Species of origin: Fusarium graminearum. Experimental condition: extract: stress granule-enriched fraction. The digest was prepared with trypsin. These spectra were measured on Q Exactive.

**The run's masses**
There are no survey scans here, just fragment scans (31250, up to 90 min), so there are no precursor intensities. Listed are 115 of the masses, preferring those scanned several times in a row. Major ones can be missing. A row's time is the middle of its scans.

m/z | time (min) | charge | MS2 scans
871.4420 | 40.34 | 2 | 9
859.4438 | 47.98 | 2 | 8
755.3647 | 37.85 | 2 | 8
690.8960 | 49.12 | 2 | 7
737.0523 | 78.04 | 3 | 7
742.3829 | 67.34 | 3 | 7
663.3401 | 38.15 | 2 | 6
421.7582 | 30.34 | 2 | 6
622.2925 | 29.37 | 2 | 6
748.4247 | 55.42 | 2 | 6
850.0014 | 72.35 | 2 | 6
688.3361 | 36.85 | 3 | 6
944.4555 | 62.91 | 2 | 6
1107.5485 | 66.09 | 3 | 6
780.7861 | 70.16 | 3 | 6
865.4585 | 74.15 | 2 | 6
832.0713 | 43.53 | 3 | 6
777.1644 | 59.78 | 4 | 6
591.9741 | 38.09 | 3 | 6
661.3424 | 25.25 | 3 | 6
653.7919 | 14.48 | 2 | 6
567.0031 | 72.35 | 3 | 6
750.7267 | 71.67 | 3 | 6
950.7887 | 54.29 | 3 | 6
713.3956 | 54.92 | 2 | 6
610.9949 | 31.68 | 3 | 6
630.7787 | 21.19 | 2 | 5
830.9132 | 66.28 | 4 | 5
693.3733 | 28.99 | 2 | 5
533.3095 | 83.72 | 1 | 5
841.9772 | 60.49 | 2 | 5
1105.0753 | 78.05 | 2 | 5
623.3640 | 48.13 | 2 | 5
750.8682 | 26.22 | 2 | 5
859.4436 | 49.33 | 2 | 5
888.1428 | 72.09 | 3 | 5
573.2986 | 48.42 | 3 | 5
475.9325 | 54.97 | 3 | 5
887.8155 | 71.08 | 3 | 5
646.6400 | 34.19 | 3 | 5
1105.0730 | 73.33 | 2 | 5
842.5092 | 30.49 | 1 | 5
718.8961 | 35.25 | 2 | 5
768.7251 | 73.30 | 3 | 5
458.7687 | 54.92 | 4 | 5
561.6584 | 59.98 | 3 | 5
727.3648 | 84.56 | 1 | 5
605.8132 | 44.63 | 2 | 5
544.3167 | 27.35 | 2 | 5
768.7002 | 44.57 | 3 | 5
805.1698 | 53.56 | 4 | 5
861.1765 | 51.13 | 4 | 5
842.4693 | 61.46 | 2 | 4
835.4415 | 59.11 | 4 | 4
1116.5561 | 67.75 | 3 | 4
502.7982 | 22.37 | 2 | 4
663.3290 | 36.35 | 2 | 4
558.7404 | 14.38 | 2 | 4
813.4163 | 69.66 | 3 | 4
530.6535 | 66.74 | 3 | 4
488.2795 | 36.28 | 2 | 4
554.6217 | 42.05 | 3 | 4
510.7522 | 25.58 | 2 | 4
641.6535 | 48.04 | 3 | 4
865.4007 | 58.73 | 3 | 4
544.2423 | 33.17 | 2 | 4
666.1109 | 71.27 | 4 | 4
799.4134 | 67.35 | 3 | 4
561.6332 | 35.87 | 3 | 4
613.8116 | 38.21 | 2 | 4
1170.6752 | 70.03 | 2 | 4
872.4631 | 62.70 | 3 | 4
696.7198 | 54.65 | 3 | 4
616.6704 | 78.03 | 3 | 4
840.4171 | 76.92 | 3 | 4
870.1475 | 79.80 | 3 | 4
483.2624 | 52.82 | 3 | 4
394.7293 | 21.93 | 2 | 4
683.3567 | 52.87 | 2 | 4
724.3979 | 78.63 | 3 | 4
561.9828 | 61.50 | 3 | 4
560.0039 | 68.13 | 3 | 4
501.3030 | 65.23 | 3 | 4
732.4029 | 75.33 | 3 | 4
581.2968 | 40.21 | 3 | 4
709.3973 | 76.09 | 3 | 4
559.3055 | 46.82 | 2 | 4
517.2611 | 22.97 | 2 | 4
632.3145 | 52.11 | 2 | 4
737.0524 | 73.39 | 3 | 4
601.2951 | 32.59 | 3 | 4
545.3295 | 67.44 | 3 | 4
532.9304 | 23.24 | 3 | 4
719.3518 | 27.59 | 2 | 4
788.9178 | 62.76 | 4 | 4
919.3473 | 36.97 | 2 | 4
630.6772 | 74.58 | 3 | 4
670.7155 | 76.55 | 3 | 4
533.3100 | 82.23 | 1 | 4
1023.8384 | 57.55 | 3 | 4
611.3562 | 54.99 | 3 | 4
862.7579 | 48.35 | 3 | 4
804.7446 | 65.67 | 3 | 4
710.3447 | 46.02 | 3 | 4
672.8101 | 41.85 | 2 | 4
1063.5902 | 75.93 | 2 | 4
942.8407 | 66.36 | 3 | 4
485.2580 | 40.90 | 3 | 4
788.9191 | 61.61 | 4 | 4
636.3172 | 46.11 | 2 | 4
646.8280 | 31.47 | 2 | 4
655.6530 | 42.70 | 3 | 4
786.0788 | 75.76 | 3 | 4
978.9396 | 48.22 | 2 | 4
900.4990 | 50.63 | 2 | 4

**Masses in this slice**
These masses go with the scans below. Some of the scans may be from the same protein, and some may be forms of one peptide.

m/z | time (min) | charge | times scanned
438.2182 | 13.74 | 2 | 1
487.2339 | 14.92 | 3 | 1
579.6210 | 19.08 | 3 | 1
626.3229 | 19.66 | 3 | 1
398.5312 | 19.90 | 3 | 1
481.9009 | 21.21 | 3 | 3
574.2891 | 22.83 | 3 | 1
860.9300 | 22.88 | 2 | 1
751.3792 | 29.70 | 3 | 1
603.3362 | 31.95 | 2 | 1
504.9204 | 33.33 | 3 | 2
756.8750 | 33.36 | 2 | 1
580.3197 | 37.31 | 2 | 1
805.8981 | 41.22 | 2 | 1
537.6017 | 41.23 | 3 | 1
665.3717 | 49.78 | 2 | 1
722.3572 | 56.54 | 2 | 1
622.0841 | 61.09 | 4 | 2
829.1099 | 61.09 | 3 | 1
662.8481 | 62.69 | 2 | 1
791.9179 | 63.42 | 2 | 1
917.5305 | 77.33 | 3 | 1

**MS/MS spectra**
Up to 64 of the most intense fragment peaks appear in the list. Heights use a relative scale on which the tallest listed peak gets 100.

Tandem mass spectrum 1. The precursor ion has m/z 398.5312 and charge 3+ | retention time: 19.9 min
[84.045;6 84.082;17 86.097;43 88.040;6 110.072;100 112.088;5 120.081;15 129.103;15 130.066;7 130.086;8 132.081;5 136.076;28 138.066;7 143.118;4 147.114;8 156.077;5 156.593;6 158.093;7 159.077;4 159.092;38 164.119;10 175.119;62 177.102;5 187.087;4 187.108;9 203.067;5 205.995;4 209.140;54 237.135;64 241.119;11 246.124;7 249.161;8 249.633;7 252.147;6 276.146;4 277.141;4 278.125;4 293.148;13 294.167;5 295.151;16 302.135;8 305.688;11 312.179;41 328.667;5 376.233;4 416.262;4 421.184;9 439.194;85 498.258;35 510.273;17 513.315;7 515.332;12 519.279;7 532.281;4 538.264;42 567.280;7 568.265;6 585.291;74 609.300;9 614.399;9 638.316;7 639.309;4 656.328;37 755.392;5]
Annotation: imm. H = 110.072; b4 = 439.194; y4 = 585.291; b2 = 237.135; y1 = 175.119; a2 = 209.140; b5 = 538.264; y2 = 312.179; imm. W = 159.092; y5 = 656.328; y3 = 498.258; y2-NH3 = 295.151; y4 2+ = 293.148; y3-NH3 2+ = 241.119; b4-H2O = 421.184; VS internal = 187.108; b6 = 609.300; VSD internal = 302.135; y4-H2O = 567.280; y1-NH3 = 158.093; y3 2+ = 249.633; y5-H2O = 638.316; imm. D = 88.040; y2 2+ = 156.593; y4-NH3 = 568.265; y5 2+ = 328.667; imm. R-NH3 = 112.088; SD internal = 203.067; y2-H2O = 294.167; y6 = 755.392; AS internal = 159.077
Assignment: HVSDVASWHR 0.99
Source protein: Uncharacterized protein (MDCFG202_LOCUS108374, A0A2H3HGY0, Gibberella zeae)

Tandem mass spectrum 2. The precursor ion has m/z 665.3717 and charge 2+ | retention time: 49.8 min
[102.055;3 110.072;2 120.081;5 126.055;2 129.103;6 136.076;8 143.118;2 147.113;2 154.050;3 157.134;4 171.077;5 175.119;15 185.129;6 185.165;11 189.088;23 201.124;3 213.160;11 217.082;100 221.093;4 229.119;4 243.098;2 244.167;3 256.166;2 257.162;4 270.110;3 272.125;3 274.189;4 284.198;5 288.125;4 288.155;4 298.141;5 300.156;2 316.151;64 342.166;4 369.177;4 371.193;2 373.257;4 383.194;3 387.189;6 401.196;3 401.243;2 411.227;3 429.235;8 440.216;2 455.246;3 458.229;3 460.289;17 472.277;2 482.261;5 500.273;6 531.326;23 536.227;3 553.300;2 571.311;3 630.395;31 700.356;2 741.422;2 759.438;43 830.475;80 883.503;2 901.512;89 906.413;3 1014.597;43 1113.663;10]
Annotation: b2 = 217.082; y9 = 901.512; y8 = 830.475; b3 = 316.151; y10 = 1014.597; y7 = 759.438; y6 = 630.395; y5 = 531.326; a2 = 189.088; y4 = 460.289; y1 = 175.119; VL internal = 213.160; VL-CO internal = 185.165; y11 = 1113.663; b4 = 429.235; b5 = 500.273; EVAS internal = 387.189; LA internal = 185.129; b3-H2O = 298.141; b5-H2O = 482.261; VLA internal = 284.198; EV internal = 229.119; y2 = 274.189; LA-CO internal = 157.134; y3 = 373.257; y2-NH3 = 257.162; a3 = 288.155; EV-CO internal = 201.124; imm. E = 102.055; b4-H2O = 411.227; AAE internal = 272.125; b6 = 571.311; a4 = 401.243; AAEV internal = 371.193; LAA internal = 256.166; AEV internal = 300.156; b7 = 700.356; a5 = 472.277; y9-H2O = 883.503; y7-H2O = 741.422; b6-H2O = 553.300
Assignment: SEVLAAEVASVVR 0.99
Source protein: Chromosome 4, complete genome (FG06580.1, I1RR68, Gibberella zeae)

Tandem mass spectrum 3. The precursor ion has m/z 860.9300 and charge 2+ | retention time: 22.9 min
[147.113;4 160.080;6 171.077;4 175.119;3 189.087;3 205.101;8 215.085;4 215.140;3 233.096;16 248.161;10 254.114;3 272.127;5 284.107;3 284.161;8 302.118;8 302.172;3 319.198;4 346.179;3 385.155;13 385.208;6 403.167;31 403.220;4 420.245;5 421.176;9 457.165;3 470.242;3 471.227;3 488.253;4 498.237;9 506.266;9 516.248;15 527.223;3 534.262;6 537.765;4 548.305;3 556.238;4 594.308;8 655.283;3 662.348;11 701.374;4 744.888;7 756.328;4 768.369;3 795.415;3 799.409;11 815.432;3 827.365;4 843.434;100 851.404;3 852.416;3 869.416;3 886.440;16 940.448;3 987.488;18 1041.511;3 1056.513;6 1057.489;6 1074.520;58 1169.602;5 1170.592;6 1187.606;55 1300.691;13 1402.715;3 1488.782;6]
Annotation: y10 = 1074.520; y11 = 1187.606; b4-H2O = 403.167; y9 = 987.488; y8 = 886.440; b2 = 233.096; b5-H2O = 516.248; y12 = 1300.691; y7 = 799.409; y6 = 662.348; y2 = 248.161; b4 = 421.176; a5 = 506.266; y11 2+ = 594.308; a2 = 205.101; b3-H2O = 302.118; y14 2+ = 744.888; y10-H2O = 1056.513; y14 = 1488.782; b5 = 534.262; y10-NH3 = 1057.489; y11-H2O = 1169.602; y4 = 420.245; y3 = 319.198; y10 2+ = 537.765; TS-H2O internal = 171.077; y1 = 147.113; y13 2+ = 701.374; b2-H2O = 215.085; y4-NH3 = 403.220; y8-NH3 = 869.416; b10-H2O = 1041.511; y5 = 548.305; y15 2+ = 795.415; prec-NH3 2+ = 852.416; y3-NH3 = 302.172; TI internal = 215.140; TS internal = 189.087
Assignment: MTSTIISTSHNQTATK 0.99
Source protein: Chromosome 4, complete genome (FG06580.1, I1RR68, Gibberella zeae)

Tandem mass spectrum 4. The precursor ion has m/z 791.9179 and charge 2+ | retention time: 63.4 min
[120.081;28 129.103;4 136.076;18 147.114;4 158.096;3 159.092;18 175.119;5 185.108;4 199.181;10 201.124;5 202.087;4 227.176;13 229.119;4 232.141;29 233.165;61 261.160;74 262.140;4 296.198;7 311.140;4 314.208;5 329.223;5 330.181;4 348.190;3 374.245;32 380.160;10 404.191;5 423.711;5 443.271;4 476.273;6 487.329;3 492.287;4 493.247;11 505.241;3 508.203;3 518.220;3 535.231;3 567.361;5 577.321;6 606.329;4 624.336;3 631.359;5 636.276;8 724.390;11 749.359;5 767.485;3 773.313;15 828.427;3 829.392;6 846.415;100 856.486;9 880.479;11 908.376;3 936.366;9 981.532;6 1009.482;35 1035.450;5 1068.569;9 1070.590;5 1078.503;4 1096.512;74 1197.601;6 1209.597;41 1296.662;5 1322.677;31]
Annotation: y8 = 846.415; b2 = 261.160; y10 = 1096.512; a2 = 233.165; y11 = 1209.597; y9 = 1009.482; b3 = 374.245; y12 = 1322.677; y2 = 232.141; imm. F = 120.081; imm. Y = 136.076; IL internal = 227.176; IL-CO internal = 199.181; y6 = 636.276; LLS-H2O internal = 296.198; y8-NH3 = 829.392; y8 2+ = 423.711; y1 = 175.119; y4 = 404.191; LLS internal = 314.208; LS internal = 201.124; y7 = 749.359; y10-H2O = 1078.503; y9 2+ = 505.241; b4 = 487.329; y5 = 535.231
Assignment: FILLSYPLTMGDGR 0.99
Source protein: ADF-H domain-containing protein (FUG_LOCUS350218, A0A2H3FH98, Gibberella zeae)

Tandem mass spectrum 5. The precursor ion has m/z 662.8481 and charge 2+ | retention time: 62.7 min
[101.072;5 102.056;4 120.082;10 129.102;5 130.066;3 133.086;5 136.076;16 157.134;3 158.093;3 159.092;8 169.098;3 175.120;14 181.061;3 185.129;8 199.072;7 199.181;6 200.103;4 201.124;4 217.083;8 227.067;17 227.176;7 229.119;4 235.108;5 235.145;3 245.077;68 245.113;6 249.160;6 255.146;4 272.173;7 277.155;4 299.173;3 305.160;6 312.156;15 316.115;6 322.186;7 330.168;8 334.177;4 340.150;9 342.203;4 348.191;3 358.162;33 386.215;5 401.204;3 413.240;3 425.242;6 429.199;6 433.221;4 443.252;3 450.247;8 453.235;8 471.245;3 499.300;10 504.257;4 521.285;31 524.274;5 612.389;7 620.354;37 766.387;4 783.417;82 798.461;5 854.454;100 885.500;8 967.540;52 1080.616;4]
Annotation: y7 = 854.454; y6 = 783.417; b2 = 245.077; y8 = 967.540; y5 = 620.354; b3 = 358.162; y4 = 521.285; b2-H2O = 227.067; imm. Y = 136.076; y1 = 175.120; imm. F = 120.082; b3-H2O = 340.150; y3 = 450.247; a3 = 330.168; b4-H2O = 453.235; a2 = 217.083; LA internal = 185.129; IL internal = 227.176; y2 = 322.186; y2-NH3 = 305.160; IL-CO internal = 199.181; imm. Q = 101.072; AY internal = 235.108; b5-H2O = 524.274; DIL internal = 342.203; AYV internal = 334.177; a1 = 102.056; y3-NH3 = 433.221; y9 = 1080.616; DI-CO internal = 201.124; y4-NH3 = 504.257; y6-NH3 = 766.387; AQ internal = 200.103; DI internal = 229.119; LA-CO internal = 157.134; y1-NH3 = 158.093; VAQ internal = 299.173; b4 = 471.245; DILA internal = 413.240; a4 = 443.252; LAY internal = 348.191
Assignment: EDILAYVAQFR 0.99
Source protein: Methyltransferase (FUG_LOCUS202718, A0A4U9F6L2, Gibberella zeae)
Likely interfering peptide: IYLDNPALAQSWLLNPR, charge 3, m/z 662.03; its peaks: y2 = 272.173; b2 = 277.155; y3 = 386.215; y4 = 499.300; y5 = 612.389; y6 = 798.461; y7 = 885.500

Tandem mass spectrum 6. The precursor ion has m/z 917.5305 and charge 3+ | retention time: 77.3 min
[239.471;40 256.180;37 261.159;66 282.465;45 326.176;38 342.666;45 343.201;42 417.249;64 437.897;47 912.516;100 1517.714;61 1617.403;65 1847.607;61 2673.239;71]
Annotation: y9 = 912.516; y2 = 261.159; y4 = 417.249; b3 = 343.201; b3-NH3 = 326.176
Assignment: QTIFLPLIGLVDADTLKPGDLIGVNK 0.60 / none of these 0.40
Source protein: 26S proteasome regulatory subunit 6A (FUG_LOCUS55407, A0A4E9E694, Gibberella zeae), if the peptide is right

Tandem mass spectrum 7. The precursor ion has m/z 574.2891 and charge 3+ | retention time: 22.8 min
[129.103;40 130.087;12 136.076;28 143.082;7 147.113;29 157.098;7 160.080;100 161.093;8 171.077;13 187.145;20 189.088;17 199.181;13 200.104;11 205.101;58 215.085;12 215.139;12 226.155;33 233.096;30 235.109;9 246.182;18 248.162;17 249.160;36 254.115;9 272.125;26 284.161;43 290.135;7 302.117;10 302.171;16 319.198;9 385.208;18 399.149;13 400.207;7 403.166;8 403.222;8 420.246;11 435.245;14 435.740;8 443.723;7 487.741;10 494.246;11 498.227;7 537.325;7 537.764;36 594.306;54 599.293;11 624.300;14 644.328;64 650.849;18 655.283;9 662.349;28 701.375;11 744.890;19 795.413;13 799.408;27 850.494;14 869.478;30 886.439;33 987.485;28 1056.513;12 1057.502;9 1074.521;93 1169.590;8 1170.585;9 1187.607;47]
The same neutral mass as scan 3, at another charge and at about the same time. The peaks in common include that scan's y9, y10, y10 2+, y11, y11 2+, y13 2+, y14 2+ and y15 2+.
Annotation: y10 = 1074.521; a2 = 205.101; y11 2+ = 594.306; y11 = 1187.607; y1-H2O = 129.103; y10 2+ = 537.764; y8 = 886.439; b2 = 233.096; y1 = 147.113; y9 = 987.485; y6 = 662.349; y7 = 799.408; TST-H2O internal = 272.125; TI-CO internal = 187.145; y14 2+ = 744.890; y12 2+ = 650.849; y2 = 248.162; TS internal = 189.088; y3-NH3 = 302.171; y15 2+ = 795.413; TS-H2O internal = 171.077; b2-H2O = 215.085; y10-H2O = 1056.513; y1-NH3 = 130.087; TI internal = 215.139; y9 2+ = 494.246; y4 = 420.246; y13 2+ = 701.375; b3-H2O = 302.117; y3 = 319.198; y10-NH3 = 1057.502; y11-NH3 = 1170.585; b4-H2O = 403.166; y4-NH3 = 403.222; TS-CO internal = 161.093; y11-H2O = 1169.590; y7 2+ = 400.207; y8 2+ = 443.723; TST internal = 290.135
Assignment: MTSTIISTSHNQTATK 0.99
Source protein: Chromosome 4, complete genome (FG06580.1, I1RR68, Gibberella zeae)

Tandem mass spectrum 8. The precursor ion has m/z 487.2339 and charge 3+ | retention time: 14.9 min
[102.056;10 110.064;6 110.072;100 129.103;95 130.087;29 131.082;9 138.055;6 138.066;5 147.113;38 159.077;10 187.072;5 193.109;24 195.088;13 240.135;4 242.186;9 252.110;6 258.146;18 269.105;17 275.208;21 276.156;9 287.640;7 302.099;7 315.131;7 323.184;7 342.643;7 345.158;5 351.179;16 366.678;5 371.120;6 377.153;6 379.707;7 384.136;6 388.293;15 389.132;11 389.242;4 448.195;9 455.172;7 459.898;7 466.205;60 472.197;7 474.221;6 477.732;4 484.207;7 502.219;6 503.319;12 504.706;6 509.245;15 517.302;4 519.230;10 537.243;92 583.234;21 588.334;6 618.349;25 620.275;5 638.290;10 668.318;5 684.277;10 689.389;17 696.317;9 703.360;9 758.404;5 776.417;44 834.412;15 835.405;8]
Annotation: imm. H = 110.072; y1-H2O = 129.103; b6 = 537.243; b5 = 466.205; y7 = 776.417; y1 = 147.113; y1-NH3 = 130.087; y5 = 618.349; y2 = 275.208; y6 = 689.389; b4 = 351.179; a6 = 509.245; y3 = 388.293; b2 = 195.088; y4 = 503.319; SADD internal = 389.132; b6-H2O = 519.230; b7 = 684.277; SA internal = 159.077; SA-CO internal = 131.082; LK internal = 242.186; b5-H2O = 448.195; ADD internal = 302.099; b7 2+ = 342.643; y7-H2O 2+ = 379.707; a4 = 323.184; b3 = 252.110; b8-H2O 2+ = 377.153; y7-H2O = 758.404; DA internal = 187.072
Assignment: HGGVDAM(ox)SADDLKK 0.99
Source protein: Ribosomal protein (FUG_LOCUS245068, A0A2H3FHQ6, Gibberella zeae)

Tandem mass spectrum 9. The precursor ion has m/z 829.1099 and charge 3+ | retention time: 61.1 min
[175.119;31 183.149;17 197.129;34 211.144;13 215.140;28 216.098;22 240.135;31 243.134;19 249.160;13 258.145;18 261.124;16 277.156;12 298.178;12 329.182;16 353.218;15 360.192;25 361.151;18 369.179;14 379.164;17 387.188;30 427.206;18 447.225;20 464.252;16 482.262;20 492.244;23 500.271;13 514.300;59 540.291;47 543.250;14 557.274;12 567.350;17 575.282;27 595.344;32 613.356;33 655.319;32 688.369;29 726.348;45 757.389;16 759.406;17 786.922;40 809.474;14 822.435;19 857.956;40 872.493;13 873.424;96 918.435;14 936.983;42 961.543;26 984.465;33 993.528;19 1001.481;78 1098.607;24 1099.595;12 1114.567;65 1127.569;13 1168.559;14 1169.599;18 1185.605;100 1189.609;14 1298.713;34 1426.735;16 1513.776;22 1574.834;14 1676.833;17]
Annotation: y10 = 1185.605; y7 = 873.424; y8 = 1001.481; y9 = 1114.567; y4 = 540.291; y6 = 726.348; y16 2+ = 936.983; PV internal = 197.129; b5 = 613.356; y8-NH3 = 984.465; b5-H2O = 595.344; y5 = 655.319; b2-H2O = 240.135; y1 = 175.119; b3 = 387.188; PVYSQI internal = 688.369; EL-CO internal = 215.140; PVYSQ internal = 575.282; PVY internal = 360.192; y8-H2O 2+ = 492.244; SQ internal = 216.098; y13 = 1513.776; b4-H2O = 482.262; PVYS internal = 447.225; EL internal = 243.134; y17 2+ = 993.528; b2 = 258.145; y3 = 427.206; YSQ-H2O internal = 361.151; LP-CO internal = 183.149; YSQ internal = 379.164; y14 = 1676.833; y12 = 1426.735; SQI internal = 329.182; y13 2+ = 757.389; b3-H2O = 369.179; b7 = 809.474; b4 = 500.271; LP internal = 211.144; b5-H2O 2+ = 298.178
Assignment: EKELLPVYSQIALQFADLHDR 0.99
Source protein: Chromosome 4, complete genome (FG06580.1, I1RR68, Gibberella zeae)

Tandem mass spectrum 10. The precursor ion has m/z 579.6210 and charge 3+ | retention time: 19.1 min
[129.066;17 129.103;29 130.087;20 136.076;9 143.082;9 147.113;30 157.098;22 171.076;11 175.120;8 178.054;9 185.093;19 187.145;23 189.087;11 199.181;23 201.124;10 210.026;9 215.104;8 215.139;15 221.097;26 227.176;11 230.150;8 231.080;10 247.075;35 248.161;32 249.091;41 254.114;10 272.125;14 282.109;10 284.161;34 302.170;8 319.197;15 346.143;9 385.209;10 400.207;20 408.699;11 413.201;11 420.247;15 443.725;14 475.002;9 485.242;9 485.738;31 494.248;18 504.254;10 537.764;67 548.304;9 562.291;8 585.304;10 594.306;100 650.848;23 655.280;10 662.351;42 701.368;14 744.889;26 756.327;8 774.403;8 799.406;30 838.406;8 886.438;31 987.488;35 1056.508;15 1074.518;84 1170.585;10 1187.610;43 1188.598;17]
Relative to scan 7, this peptide measures about 16.00 Da heavier. The peaks in common include scan 7's y9 2+, y10, y10 2+, y11, y11 2+, y12 2+, y13 2+ and y14 2+. Moved by the same mass: scan 7's b2 to 249.091.
Annotation: y11 2+ = 594.306; y10 = 1074.518; y10 2+ = 537.764; y11 = 1187.610; y6 = 662.351; b2 = 249.091; y9 = 987.488; y2 = 248.161; y8 = 886.438; y9-NH3 2+ = 485.738; y1 = 147.113; y7 = 799.406; y1-H2O = 129.103; a2 = 221.097; y14 2+ = 744.889; TI-CO internal = 187.145; y12 2+ = 650.848; II-CO internal = 199.181; y7 2+ = 400.207; y1-NH3 = 130.087; b2-CH4SO = 185.093; y9 2+ = 494.248; TI internal = 215.139; y3 = 319.197; y4 = 420.247; y10-H2O = 1056.508; y8 2+ = 443.725; y13 2+ = 701.368; b3-CH4SO = 272.125; TS-H2O internal = 171.076; TS internal = 189.087; II internal = 227.176; y11-H2O 2+ = 585.304; b2-H2O = 231.080; IS internal = 201.124; y11-NH3 = 1170.585; y5 = 548.304; y9-H2O 2+ = 485.242; y2-H2O = 230.150; y3-NH3 = 302.170
Assignment: M(ox)TSTIISTSHNQTATK 0.99
Source protein: Chromosome 4, complete genome (FG06580.1, I1RR68, Gibberella zeae)

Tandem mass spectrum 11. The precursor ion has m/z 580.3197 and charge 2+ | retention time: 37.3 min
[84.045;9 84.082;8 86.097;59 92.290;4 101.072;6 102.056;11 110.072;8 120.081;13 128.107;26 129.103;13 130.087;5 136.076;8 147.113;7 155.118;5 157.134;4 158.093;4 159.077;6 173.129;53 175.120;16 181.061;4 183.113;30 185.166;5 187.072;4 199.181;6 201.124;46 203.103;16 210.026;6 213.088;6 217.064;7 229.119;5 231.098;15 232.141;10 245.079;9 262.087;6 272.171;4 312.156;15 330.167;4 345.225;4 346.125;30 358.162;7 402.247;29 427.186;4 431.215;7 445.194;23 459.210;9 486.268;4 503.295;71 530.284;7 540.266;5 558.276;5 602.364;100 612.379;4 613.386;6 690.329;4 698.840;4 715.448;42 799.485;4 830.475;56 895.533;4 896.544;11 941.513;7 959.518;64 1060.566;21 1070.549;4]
Annotation: y6 = 602.364; y5 = 503.295; y9 = 959.518; imm. L/I = 86.097; y8 = 830.475; a2 = 173.129; b2 = 201.124; y7 = 715.448; TED internal = 346.125; b2-H2O = 183.113; y4 = 402.247; b4 = 445.194; y10 = 1060.566; y1 = 175.120; TE-CO internal = 203.103; TE internal = 231.098; b3-H2O = 312.156; imm. E = 102.056; y2 = 232.141; ED internal = 245.079; imm. E-H2O = 84.045; TEDI internal = 459.210; y9-H2O = 941.513; a5 = 530.284; EDI internal = 358.162; TG internal = 159.077; TE-H2O internal = 213.088; b5-H2O = 540.266; b5 = 558.276; DI internal = 229.119; y5-NH3 = 486.268; b3 = 330.167; y3 = 345.225; y1-NH3 = 158.093; b4-H2O = 427.186
Assignment: VTEDIVTGLGR 0.99
Source protein: Uncharacterized protein (MDCFG202_LOCUS108374, A0A2H3HGY0, Gibberella zeae)

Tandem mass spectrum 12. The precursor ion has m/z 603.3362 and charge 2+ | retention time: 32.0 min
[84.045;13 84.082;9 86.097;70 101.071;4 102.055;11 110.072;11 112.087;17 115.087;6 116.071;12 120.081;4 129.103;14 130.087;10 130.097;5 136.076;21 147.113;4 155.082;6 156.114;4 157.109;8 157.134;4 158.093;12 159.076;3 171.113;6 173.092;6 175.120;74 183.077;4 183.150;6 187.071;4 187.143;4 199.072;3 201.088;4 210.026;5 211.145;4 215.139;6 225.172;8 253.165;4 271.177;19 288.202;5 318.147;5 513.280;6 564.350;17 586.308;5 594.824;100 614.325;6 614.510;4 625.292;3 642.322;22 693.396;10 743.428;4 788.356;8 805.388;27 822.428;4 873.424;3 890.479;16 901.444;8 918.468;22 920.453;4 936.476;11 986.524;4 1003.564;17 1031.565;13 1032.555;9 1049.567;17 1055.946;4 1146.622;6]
Annotation: prec-NH3 2+ = 594.824; y1 = 175.120; imm. L/I = 86.097; b6 = 805.388; b5 = 642.322; b7 = 918.468; imm. Y = 136.076; y2-NH3 = 271.177; a8 = 1003.564; imm. R-NH3 = 112.087; y8 = 1049.567; y4 = 564.350; a7 = 890.479; b8 = 1031.565; imm. E-H2O = 84.045; y1-NH3 = 158.093; imm. E = 102.055; y7 = 936.476; y5 = 693.396; y8-NH3 = 1032.555; b6-NH3 = 788.356; b7-NH3 = 901.444; y1-H2O = 157.109; b4 = 513.280; a5 = 614.325; y2 = 288.202; y6 = 822.428; b2-NH3 = 253.165; b5-NH3 = 625.292
Assignment: RLNEEYILR 0.99
Source protein: Chromosome 4, complete genome (FG06580.1, I1RR68, Gibberella zeae)

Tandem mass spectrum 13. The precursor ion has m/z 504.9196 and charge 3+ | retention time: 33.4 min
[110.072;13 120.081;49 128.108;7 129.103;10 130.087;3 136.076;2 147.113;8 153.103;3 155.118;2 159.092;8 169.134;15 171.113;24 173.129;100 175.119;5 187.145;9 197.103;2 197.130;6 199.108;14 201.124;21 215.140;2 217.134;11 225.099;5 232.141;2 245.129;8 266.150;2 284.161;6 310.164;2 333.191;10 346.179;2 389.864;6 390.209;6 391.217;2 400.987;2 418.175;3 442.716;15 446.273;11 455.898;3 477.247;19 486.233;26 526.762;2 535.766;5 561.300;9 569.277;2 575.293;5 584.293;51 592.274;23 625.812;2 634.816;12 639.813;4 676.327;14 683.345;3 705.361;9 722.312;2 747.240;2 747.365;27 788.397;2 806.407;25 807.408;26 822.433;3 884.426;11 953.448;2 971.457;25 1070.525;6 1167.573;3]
Annotation: y11 2+ = 584.293; imm. F = 120.081; y7 = 747.365; y9 2+ = 486.233; y9 = 971.457; PT-CO internal = 171.113; PV-CO internal = 169.134; y8 2+ = 442.716; PT internal = 199.108; y6 = 676.327; imm. H = 110.072; y12 2+ = 634.816; y8 = 884.426; a2 = 217.134; y4 = 446.273; y3 = 333.191; y5 = 561.300; LT-CO internal = 187.145; b2 = 245.129; y11 3+ = 389.864; PV internal = 197.130; PVS internal = 284.161; y10 = 1070.525; SH internal = 225.099; y10 2+ = 535.766; y11-H2O 2+ = 575.293; y1 = 175.119; y13 3+ = 455.898; y11 = 1167.573; y13 2+ = 683.345; LT internal = 215.140; SH-CO internal = 197.103; b3 = 346.179; y2 = 232.141; y10-H2O 2+ = 526.762; y12-H2O 2+ = 625.812; y9-H2O = 953.448; PVS-H2O internal = 266.150
Assignment: FPTPVSHADDLTGR 0.99
Source protein: Ribosomal protein (FUG_LOCUS245068, A0A2H3FHQ6, Gibberella zeae)

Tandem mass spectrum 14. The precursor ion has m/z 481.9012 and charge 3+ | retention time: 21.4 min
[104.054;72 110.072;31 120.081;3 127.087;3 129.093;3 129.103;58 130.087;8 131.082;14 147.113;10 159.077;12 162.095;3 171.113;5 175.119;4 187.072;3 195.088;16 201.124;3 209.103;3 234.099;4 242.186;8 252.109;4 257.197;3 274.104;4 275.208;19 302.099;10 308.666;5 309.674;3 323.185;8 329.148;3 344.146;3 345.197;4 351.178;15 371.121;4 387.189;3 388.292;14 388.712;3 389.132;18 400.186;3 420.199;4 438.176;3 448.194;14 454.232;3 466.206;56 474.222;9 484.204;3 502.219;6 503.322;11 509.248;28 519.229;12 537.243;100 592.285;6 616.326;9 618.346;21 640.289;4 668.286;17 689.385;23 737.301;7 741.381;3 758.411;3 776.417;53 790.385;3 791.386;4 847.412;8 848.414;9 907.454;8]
Compared with scan 8, the neutral mass is about 16.00 Da lighter. The peaks in common include scan 8's b6, y1, y2, y3, y4, y5, y6 and y7. Shifted by that mass: scan 8's b7 to 668.286.
Annotation: b6 = 537.243; imm. M = 104.054; y1-H2O = 129.103; b5 = 466.206; y7 = 776.417; imm. H = 110.072; a6 = 509.248; y6 = 689.385; y5 = 618.346; y2 = 275.208; SADD internal = 389.132; b7 = 668.286; b2 = 195.088; b4 = 351.178; SA-CO internal = 131.082; y3 = 388.292; b5-H2O = 448.194; SA internal = 159.077; b6-H2O = 519.229; y4 = 503.322; y1 = 147.113; ADD internal = 302.099; a4 = 323.185; y1-NH3 = 130.087; y8 = 907.454; LK internal = 242.186; b8-H2O = 737.301; b3 = 252.109; y6 2+ = 345.197; b13-H2O 2+ = 640.289; SAD internal = 274.104; b3-H2O = 234.099; y7 2+ = 388.712; GGVD internal = 329.148; y2-H2O = 257.197; y7-H2O = 758.411; y5 2+ = 309.674; y8 2+ = 454.232; DDL internal = 344.146; DA internal = 187.072
Assignment: HGGVDAMSADDLKK 0.99
Source protein: Ribosomal protein (FUG_LOCUS245068, A0A2H3FHQ6, Gibberella zeae)

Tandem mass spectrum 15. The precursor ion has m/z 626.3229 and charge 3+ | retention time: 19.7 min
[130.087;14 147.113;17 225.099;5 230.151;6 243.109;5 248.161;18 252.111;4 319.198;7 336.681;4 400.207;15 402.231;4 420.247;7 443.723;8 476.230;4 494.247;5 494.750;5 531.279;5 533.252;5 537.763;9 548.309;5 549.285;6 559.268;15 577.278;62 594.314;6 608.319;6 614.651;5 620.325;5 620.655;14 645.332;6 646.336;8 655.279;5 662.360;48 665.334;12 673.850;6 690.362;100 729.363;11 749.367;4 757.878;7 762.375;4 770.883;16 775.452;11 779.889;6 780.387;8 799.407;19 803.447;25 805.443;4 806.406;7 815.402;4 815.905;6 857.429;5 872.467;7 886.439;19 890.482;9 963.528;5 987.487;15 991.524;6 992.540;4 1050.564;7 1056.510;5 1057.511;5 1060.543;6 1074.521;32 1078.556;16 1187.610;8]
Against scan 7, the neutral mass is about 156.10 Da heavier. The peaks in common include scan 7's y7 2+, y8, y8 2+, y9, y9 2+, y10, y10 2+ and y11.
Annotation: b6 = 690.362; b5 = 577.278; y10 = 1074.521; b7 = 803.447; y7 = 799.407; y8 = 886.439; y2 = 248.161; y1 = 147.113; b14-H2O 2+ = 770.883; b10 = 1078.556; b5-H2O = 559.268; y7 2+ = 400.207; y9 = 987.487; prec-NH3 3+ = 620.655; y1-NH3 = 130.087; b12 2+ = 665.334; b13 2+ = 729.363; a7 = 775.452; b8 = 890.482; y10 2+ = 537.763; y8 2+ = 443.723; b14 2+ isotope = 780.387; y11 = 1187.610; b8-H2O = 872.467; a10 = 1050.564; b15-H2O 2+ = 806.406; y3 = 319.198; y4 = 420.247; b14 2+ = 779.889; a5 = 549.285; b10-H2O = 1060.543; y2-H2O = 230.151; b15 2+ isotope = 815.905; b9 = 991.524; b11 2+ = 608.319; prec-H2O 3+ = 620.325; y10-H2O isotope = 1057.511; y5 = 548.309; y9 2+ isotope = 494.750; y10-H2O = 1056.510; y9 2+ = 494.247; NQ internal = 243.109; SH internal = 225.099; a9 = 963.528; y5-NH3 = 531.279; b15 2+ = 815.402; b7 2+ = 402.231; b6-H2O 2+ = 336.681; b4 = 476.230; HN internal = 252.111
Assignment: RMTSTIISTSHNQTATK 0.99
Source protein: Chromosome 4, complete genome (FG06580.1, I1RR68, Gibberella zeae)

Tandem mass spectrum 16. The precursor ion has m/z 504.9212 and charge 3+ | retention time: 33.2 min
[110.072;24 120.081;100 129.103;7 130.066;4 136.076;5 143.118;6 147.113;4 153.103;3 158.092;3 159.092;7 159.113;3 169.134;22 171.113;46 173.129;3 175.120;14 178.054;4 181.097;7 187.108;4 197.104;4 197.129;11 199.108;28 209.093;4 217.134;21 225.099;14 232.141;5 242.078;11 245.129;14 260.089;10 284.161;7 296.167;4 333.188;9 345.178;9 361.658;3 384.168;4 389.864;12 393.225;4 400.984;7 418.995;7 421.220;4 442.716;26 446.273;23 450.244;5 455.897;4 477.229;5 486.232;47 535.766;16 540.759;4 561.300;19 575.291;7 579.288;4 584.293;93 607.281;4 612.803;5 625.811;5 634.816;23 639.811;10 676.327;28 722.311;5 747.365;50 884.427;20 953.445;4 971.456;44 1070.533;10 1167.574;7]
The same precursor as scan 13 and at about the same time. Recurring here: that scan's y9 2+, y10, y10 2+, y11, y11 2+, y11 3+, y12 2+ and y13 3+.
Annotation: imm. F = 120.081; y11 2+ = 584.293; y7 = 747.365; y9 2+ = 486.232; PT-CO internal = 171.113; y9 = 971.456; PT internal = 199.108; y6 = 676.327; y8 2+ = 442.716; imm. H = 110.072; y12 2+ = 634.816; y4 = 446.273; PV-CO internal = 169.134; a2 = 217.134; y8 = 884.427; y5 = 561.300; y10 2+ = 535.766; b2 = 245.129; y1 = 175.120; SH internal = 225.099; y11 3+ = 389.864; PV internal = 197.129; y10 = 1070.533; y3 = 333.188; y11-H2O 2+ = 575.291; y11 = 1167.574; PT-H2O internal = 181.097; PVS internal = 284.161; y12-H2O 2+ = 625.811; y2 = 232.141; y9-H2O 2+ = 477.229; PVSH internal = 421.220; y13 3+ = 455.897; PVSHAD internal = 607.281; SH-CO internal = 197.104; y9-H2O = 953.445; VS internal = 187.108; y1-NH3 = 158.092; VS-CO internal = 159.113
Assignment: FPTPVSHADDLTGR 0.99
Source protein: Ribosomal protein (FUG_LOCUS245068, A0A2H3FHQ6, Gibberella zeae)

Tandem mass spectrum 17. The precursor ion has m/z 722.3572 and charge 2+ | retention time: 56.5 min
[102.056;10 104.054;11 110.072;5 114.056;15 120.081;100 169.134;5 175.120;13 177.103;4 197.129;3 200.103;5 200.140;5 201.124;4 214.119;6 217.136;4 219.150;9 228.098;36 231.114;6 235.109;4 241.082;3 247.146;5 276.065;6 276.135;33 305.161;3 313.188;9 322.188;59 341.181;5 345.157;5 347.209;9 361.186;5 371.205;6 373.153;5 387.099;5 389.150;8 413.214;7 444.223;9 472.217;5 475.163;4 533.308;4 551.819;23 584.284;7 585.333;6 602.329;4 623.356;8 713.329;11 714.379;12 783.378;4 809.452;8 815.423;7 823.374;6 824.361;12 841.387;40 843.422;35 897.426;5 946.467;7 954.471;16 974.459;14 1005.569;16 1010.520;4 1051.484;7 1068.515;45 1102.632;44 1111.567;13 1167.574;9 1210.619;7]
Annotation: imm. F = 120.081; y2 = 322.188; y8 = 1068.515; y6 = 841.387; b3 = 276.135; y7 = 954.471; y1 = 175.120; y6-NH3 = 824.361; y5 = 713.329; imm. E = 102.056; FV-CO internal = 219.150; y9 = 1167.574; y4 = 584.284; y8-NH3 = 1051.484; VN internal = 214.119; y6-H2O = 823.374; b5-NH3 = 472.217; FV internal = 247.146; FVN internal = 361.186; b6 = 602.329; y2-NH3 = 305.161
Assignment: AGFVNIQEFDFR at M+1 0.99
Source protein: Methyltransferase (FUG_LOCUS202718, A0A4U9F6L2, Gibberella zeae)

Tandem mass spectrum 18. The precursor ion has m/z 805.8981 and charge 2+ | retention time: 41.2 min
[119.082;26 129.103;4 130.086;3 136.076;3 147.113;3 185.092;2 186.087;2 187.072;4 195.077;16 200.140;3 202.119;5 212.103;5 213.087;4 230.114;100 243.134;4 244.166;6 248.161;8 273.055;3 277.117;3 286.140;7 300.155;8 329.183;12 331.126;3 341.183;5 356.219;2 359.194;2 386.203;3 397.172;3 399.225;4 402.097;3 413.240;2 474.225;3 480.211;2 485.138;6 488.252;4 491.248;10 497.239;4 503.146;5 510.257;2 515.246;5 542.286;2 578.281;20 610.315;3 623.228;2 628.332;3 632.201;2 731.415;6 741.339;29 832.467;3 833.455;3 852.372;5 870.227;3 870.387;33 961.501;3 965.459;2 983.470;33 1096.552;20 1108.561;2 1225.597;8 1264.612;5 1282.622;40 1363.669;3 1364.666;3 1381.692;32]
Annotation: b2 = 230.114; y11 = 1282.622; y8 = 983.470; y7 = 870.387; y12 = 1381.692; y6 = 741.339; y5 = 578.281; y9 = 1096.552; b3 = 329.183; y4 = 491.248; y2 = 248.161; GEL internal = 300.155; y10 = 1225.597; VGE internal = 286.140; y7-H2O = 852.372; y11-H2O = 1264.612; b2-H2O = 212.103; a2 = 202.119; b5 = 515.246; VGEL internal = 399.225; y1-H2O = 129.103; b2-NH3 = 213.087; GE internal = 187.072; b5-H2O = 497.239; EL internal = 243.134; b6 = 628.332; y12-NH3 = 1364.666; y1 = 147.113; SNE internal = 331.126; b6-H2O = 610.315; y1-NH3 = 130.086; b4 = 386.203; y12-H2O = 1363.669; y4-NH3 = 474.225; imm. Y = 136.076; GELL internal = 413.240; y8-H2O = 965.459; y3-H2O = 359.194; ELL internal = 356.219
Assignment: TQVGELLEYSNETK 0.99
Source protein: Ribosomal protein (FUG_LOCUS245068, A0A2H3FHQ6, Gibberella zeae)

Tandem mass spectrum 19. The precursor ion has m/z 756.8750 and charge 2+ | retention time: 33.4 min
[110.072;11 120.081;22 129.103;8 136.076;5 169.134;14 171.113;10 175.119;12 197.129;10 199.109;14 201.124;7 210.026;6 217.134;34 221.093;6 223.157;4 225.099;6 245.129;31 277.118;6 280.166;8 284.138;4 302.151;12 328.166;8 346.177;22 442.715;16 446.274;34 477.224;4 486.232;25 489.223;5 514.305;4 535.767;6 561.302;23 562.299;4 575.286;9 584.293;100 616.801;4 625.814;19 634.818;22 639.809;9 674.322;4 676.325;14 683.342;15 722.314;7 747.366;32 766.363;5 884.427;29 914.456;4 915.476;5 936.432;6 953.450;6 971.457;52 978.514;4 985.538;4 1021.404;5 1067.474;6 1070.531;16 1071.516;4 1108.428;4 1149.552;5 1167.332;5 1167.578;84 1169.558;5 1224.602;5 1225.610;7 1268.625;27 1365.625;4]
The same neutral mass as scan 13, at another charge and at about the same time. Shared peaks include scan 13's y9, y9 2+, y10, y10 2+, y11, y11 2+, y12 2+ and y13 2+.
Annotation: y11 2+ = 584.293; y11 = 1167.578; y9 = 971.457; a2 = 217.134; y4 = 446.274; y7 = 747.366; b2 = 245.129; y8 = 884.427; y12 = 1268.625; y9 2+ = 486.232; y5 = 561.302; y12 2+ = 634.818; imm. F = 120.081; b3 = 346.177; y12-H2O 2+ = 625.814; y10 = 1070.531; y8 2+ = 442.715; y13 2+ = 683.342; PV-CO internal = 169.134; PT internal = 199.109; y6 = 676.325; y1 = 175.119; imm. H = 110.072; PT-CO internal = 171.113; PV internal = 197.129; y11-H2O 2+ = 575.286; b3-H2O = 328.166; y10 2+ = 535.767; b10 = 1067.474; SH internal = 225.099; y9-H2O = 953.450; y9-H2O 2+ = 477.224
Assignment: FPTPVSHADDLTGR 0.99
Source protein: Ribosomal protein (FUG_LOCUS245068, A0A2H3FHQ6, Gibberella zeae)

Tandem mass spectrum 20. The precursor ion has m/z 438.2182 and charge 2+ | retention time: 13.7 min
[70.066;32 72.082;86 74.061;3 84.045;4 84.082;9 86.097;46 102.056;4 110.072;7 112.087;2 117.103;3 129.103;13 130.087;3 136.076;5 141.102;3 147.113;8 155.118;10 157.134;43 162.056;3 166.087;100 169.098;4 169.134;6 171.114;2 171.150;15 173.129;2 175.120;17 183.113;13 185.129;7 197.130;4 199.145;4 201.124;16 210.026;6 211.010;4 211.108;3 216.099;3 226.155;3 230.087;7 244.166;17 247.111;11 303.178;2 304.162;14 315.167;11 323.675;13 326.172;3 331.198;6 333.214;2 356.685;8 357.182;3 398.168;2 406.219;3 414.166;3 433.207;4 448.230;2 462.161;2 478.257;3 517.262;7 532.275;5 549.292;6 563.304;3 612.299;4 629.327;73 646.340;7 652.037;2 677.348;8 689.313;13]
Annotation: imm. V = 72.082; y5 = 629.327; imm. P = 70.066; y1 = 175.120; y2 = 304.162; b2-CH4SO = 183.113; y5 2+ = 315.167; b2 = 247.111; y4 = 532.275; imm. E = 102.056; imm. E-H2O = 84.045; y3 = 433.207; y5-NH3 = 612.299; PVE internal = 326.172; prec-CH4SO 2+ = 406.219; imm. R-NH3 = 112.087
Assignment: VM(ox)PVEER 0.99
Source protein: Chromosome 4, complete genome (FG06580.1, I1RR68, Gibberella zeae)

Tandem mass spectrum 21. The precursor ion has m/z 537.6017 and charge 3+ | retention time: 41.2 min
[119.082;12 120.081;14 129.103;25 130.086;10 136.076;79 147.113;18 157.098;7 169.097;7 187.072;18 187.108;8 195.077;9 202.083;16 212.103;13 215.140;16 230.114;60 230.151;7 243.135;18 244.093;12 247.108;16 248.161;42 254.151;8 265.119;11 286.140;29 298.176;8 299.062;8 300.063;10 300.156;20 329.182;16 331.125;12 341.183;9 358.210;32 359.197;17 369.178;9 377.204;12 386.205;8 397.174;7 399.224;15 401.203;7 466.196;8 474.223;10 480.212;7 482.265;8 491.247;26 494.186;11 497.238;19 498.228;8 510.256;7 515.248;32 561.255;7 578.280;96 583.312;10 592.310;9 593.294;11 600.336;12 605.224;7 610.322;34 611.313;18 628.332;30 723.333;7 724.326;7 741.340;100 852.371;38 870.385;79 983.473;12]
The same neutral mass as scan 18, at another charge and at about the same time. Shared peaks include scan 18's b6, y1, y2, y4, y5, y6, y7 and y8.
Annotation: y6 = 741.340; y5 = 578.280; y7 = 870.385; imm. Y = 136.076; b2 = 230.114; y2 = 248.161; y7-H2O = 852.371; b6-H2O = 610.322; b5 = 515.248; a4 = 358.210; b6 = 628.332; VGE internal = 286.140; y4 = 491.247; y1-H2O = 129.103; GEL internal = 300.156; b5-H2O = 497.238; GE internal = 187.072; y1 = 147.113; EL internal = 243.135; y3-H2O = 359.197; EL-CO internal = 215.140; SN internal = 202.083; b3 = 329.182; VGEL internal = 399.224; b2-H2O = 212.103; NE internal = 244.093; a6 = 600.336; y8 = 983.473; SNE internal = 331.125; y3 = 377.204; EYSN internal = 494.186; y1-NH3 = 130.086; y4-NH3 = 474.223; b4-NH3 = 369.178; b4 = 386.205; y5-NH3 = 561.255; VG internal = 157.098; y2-H2O = 230.151; y6-H2O = 723.333
Assignment: TQVGELLEYSNETK 0.99
Source protein: Ribosomal protein (FUG_LOCUS245068, A0A2H3FHQ6, Gibberella zeae)

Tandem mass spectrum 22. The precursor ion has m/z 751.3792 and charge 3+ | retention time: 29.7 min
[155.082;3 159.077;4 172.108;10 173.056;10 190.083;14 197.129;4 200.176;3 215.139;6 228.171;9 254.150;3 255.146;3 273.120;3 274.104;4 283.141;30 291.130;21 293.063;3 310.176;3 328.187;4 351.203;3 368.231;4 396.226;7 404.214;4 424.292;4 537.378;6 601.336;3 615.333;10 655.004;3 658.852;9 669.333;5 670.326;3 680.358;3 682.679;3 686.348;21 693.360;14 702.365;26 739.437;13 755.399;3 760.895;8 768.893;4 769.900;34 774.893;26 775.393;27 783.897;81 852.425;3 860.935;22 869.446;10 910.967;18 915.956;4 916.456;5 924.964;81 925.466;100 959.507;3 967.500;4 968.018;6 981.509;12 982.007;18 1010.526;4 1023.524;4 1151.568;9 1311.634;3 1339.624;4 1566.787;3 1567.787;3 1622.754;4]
Annotation: none
Assignment: no reliable match

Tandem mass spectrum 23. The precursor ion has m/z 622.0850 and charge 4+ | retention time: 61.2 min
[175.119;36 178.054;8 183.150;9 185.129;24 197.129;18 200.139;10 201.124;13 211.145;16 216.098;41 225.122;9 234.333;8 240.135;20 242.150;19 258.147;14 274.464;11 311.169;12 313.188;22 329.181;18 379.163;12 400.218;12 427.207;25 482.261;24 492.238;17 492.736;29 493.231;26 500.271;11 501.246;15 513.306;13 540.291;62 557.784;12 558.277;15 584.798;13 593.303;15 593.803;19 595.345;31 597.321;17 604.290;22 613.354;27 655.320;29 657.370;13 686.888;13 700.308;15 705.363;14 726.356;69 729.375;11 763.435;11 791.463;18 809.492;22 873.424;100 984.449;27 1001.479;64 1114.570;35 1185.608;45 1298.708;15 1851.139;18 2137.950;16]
The same neutral mass as scan 9, at another charge and at about the same time. The peaks in common include scan 9's y3, y4, y5, y6, y7, y8, y9 and y10.
Annotation: y7 = 873.424; y6 = 726.356; y8 = 1001.479; y4 = 540.291; y10 = 1185.608; SQ internal = 216.098; y1 = 175.119; y9 = 1114.570; b5-H2O = 595.345; y5 = 655.320; y8-NH3 2+ = 492.736; b5 = 613.354; y8-NH3 = 984.449; y3 = 427.207; b4-H2O = 482.261; IA internal = 185.129; QIA internal = 313.188; b2-H2O = 240.135; QI internal = 242.150; y10 2+ isotope = 593.803; PV internal = 197.129; b7-H2O = 791.463; SQI internal = 329.181; y8-H2O 2+ = 492.238; LP internal = 211.145; y8 2+ = 501.246; y10 2+ = 593.303; y12-NH3 2+ = 705.363; b2 = 258.147; y10-NH3 2+ = 584.798; SQIA internal = 400.218; YSQ internal = 379.163; y9 2+ = 557.784; b4 = 500.271; LP-CO internal = 183.150
Assignment: EKELLPVYSQIALQFADLHDR 0.99
Source protein: Chromosome 4, complete genome (FG06580.1, I1RR68, Gibberella zeae)

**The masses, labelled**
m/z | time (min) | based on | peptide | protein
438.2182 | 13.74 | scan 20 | VM(ox)PVEER | Chromosome 4, complete genome (I1RR68)
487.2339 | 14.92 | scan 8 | HGGVDAM(ox)SADDLKK | Ribosomal protein (A0A2H3FHQ6)
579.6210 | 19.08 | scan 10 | M(ox)TSTIISTSHNQTATK | Chromosome 4, complete genome (I1RR68)
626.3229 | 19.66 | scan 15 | RMTSTIISTSHNQTATK | Chromosome 4, complete genome (I1RR68)
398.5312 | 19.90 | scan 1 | HVSDVASWHR | Uncharacterized protein (A0A2H3HGY0)
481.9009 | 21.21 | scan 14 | HGGVDAMSADDLKK | Ribosomal protein (A0A2H3FHQ6)
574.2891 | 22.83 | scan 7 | MTSTIISTSHNQTATK | Chromosome 4, complete genome (I1RR68)
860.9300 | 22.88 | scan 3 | MTSTIISTSHNQTATK | Chromosome 4, complete genome (I1RR68)
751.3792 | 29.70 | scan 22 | unassigned | -
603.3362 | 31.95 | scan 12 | RLNEEYILR | Chromosome 4, complete genome (I1RR68)
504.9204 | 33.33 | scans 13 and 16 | FPTPVSHADDLTGR | Ribosomal protein (A0A2H3FHQ6)
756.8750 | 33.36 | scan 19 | FPTPVSHADDLTGR | Ribosomal protein (A0A2H3FHQ6)
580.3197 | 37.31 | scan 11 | VTEDIVTGLGR | Uncharacterized protein (A0A2H3HGY0)
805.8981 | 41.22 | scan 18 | TQVGELLEYSNETK | Ribosomal protein (A0A2H3FHQ6)
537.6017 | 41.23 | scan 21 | TQVGELLEYSNETK | Ribosomal protein (A0A2H3FHQ6)
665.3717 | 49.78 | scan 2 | SEVLAAEVASVVR | Chromosome 4, complete genome (I1RR68)
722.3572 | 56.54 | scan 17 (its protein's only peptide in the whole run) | AGFVNIQEFDFR at M+1 | Methyltransferase (A0A4U9F6L2) (rests on one peptide)
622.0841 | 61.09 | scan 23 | EKELLPVYSQIALQFADLHDR | Chromosome 4, complete genome (I1RR68)
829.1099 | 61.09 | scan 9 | EKELLPVYSQIALQFADLHDR | Chromosome 4, complete genome (I1RR68)
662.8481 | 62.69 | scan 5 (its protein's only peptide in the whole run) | EDILAYVAQFR | Methyltransferase (A0A4U9F6L2) (rests on one peptide)
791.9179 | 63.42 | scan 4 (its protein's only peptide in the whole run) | FILLSYPLTMGDGR | ADF-H domain-containing protein (A0A2H3FH98) (rests on one peptide)
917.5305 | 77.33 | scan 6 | QTIFLPLIGLVDADTLKPGDLIGVNK (uncertain) | 26S proteasome regulatory subunit 6A (A0A4E9E694), if the peptide is right

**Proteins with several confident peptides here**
- Scans 1 and 11: 2 peptides of Uncharacterized protein (MDCFG202_LOCUS108374, A0A2H3HGY0, Gibberella zeae). These scans cover residues 117-127 and 203-212 of its 382 residues.
- Scans 2, 3, 7, 9, 10, 12, 15, 20 and 23: 6 peptides of Chromosome 4, complete genome (FG06580.1, I1RR68, Gibberella zeae). These scans cover residues 2115-2135, 2165-2190, 2238-2250 and 2266-2272 of its 2281 residues.
- Scans 5 and 17: 2 peptides of Methyltransferase (FUG_LOCUS202718, A0A4U9F6L2, Gibberella zeae). These scans cover residues 272-283 and 326-336 of its 359 residues.
- Scans 8, 13, 14, 16, 18, 19 and 21: 3 peptides of Ribosomal protein (FUG_LOCUS245068, A0A2H3FHQ6, Gibberella zeae). These scans cover residues 11-24, 79-92 and 134-147 of its 217 residues.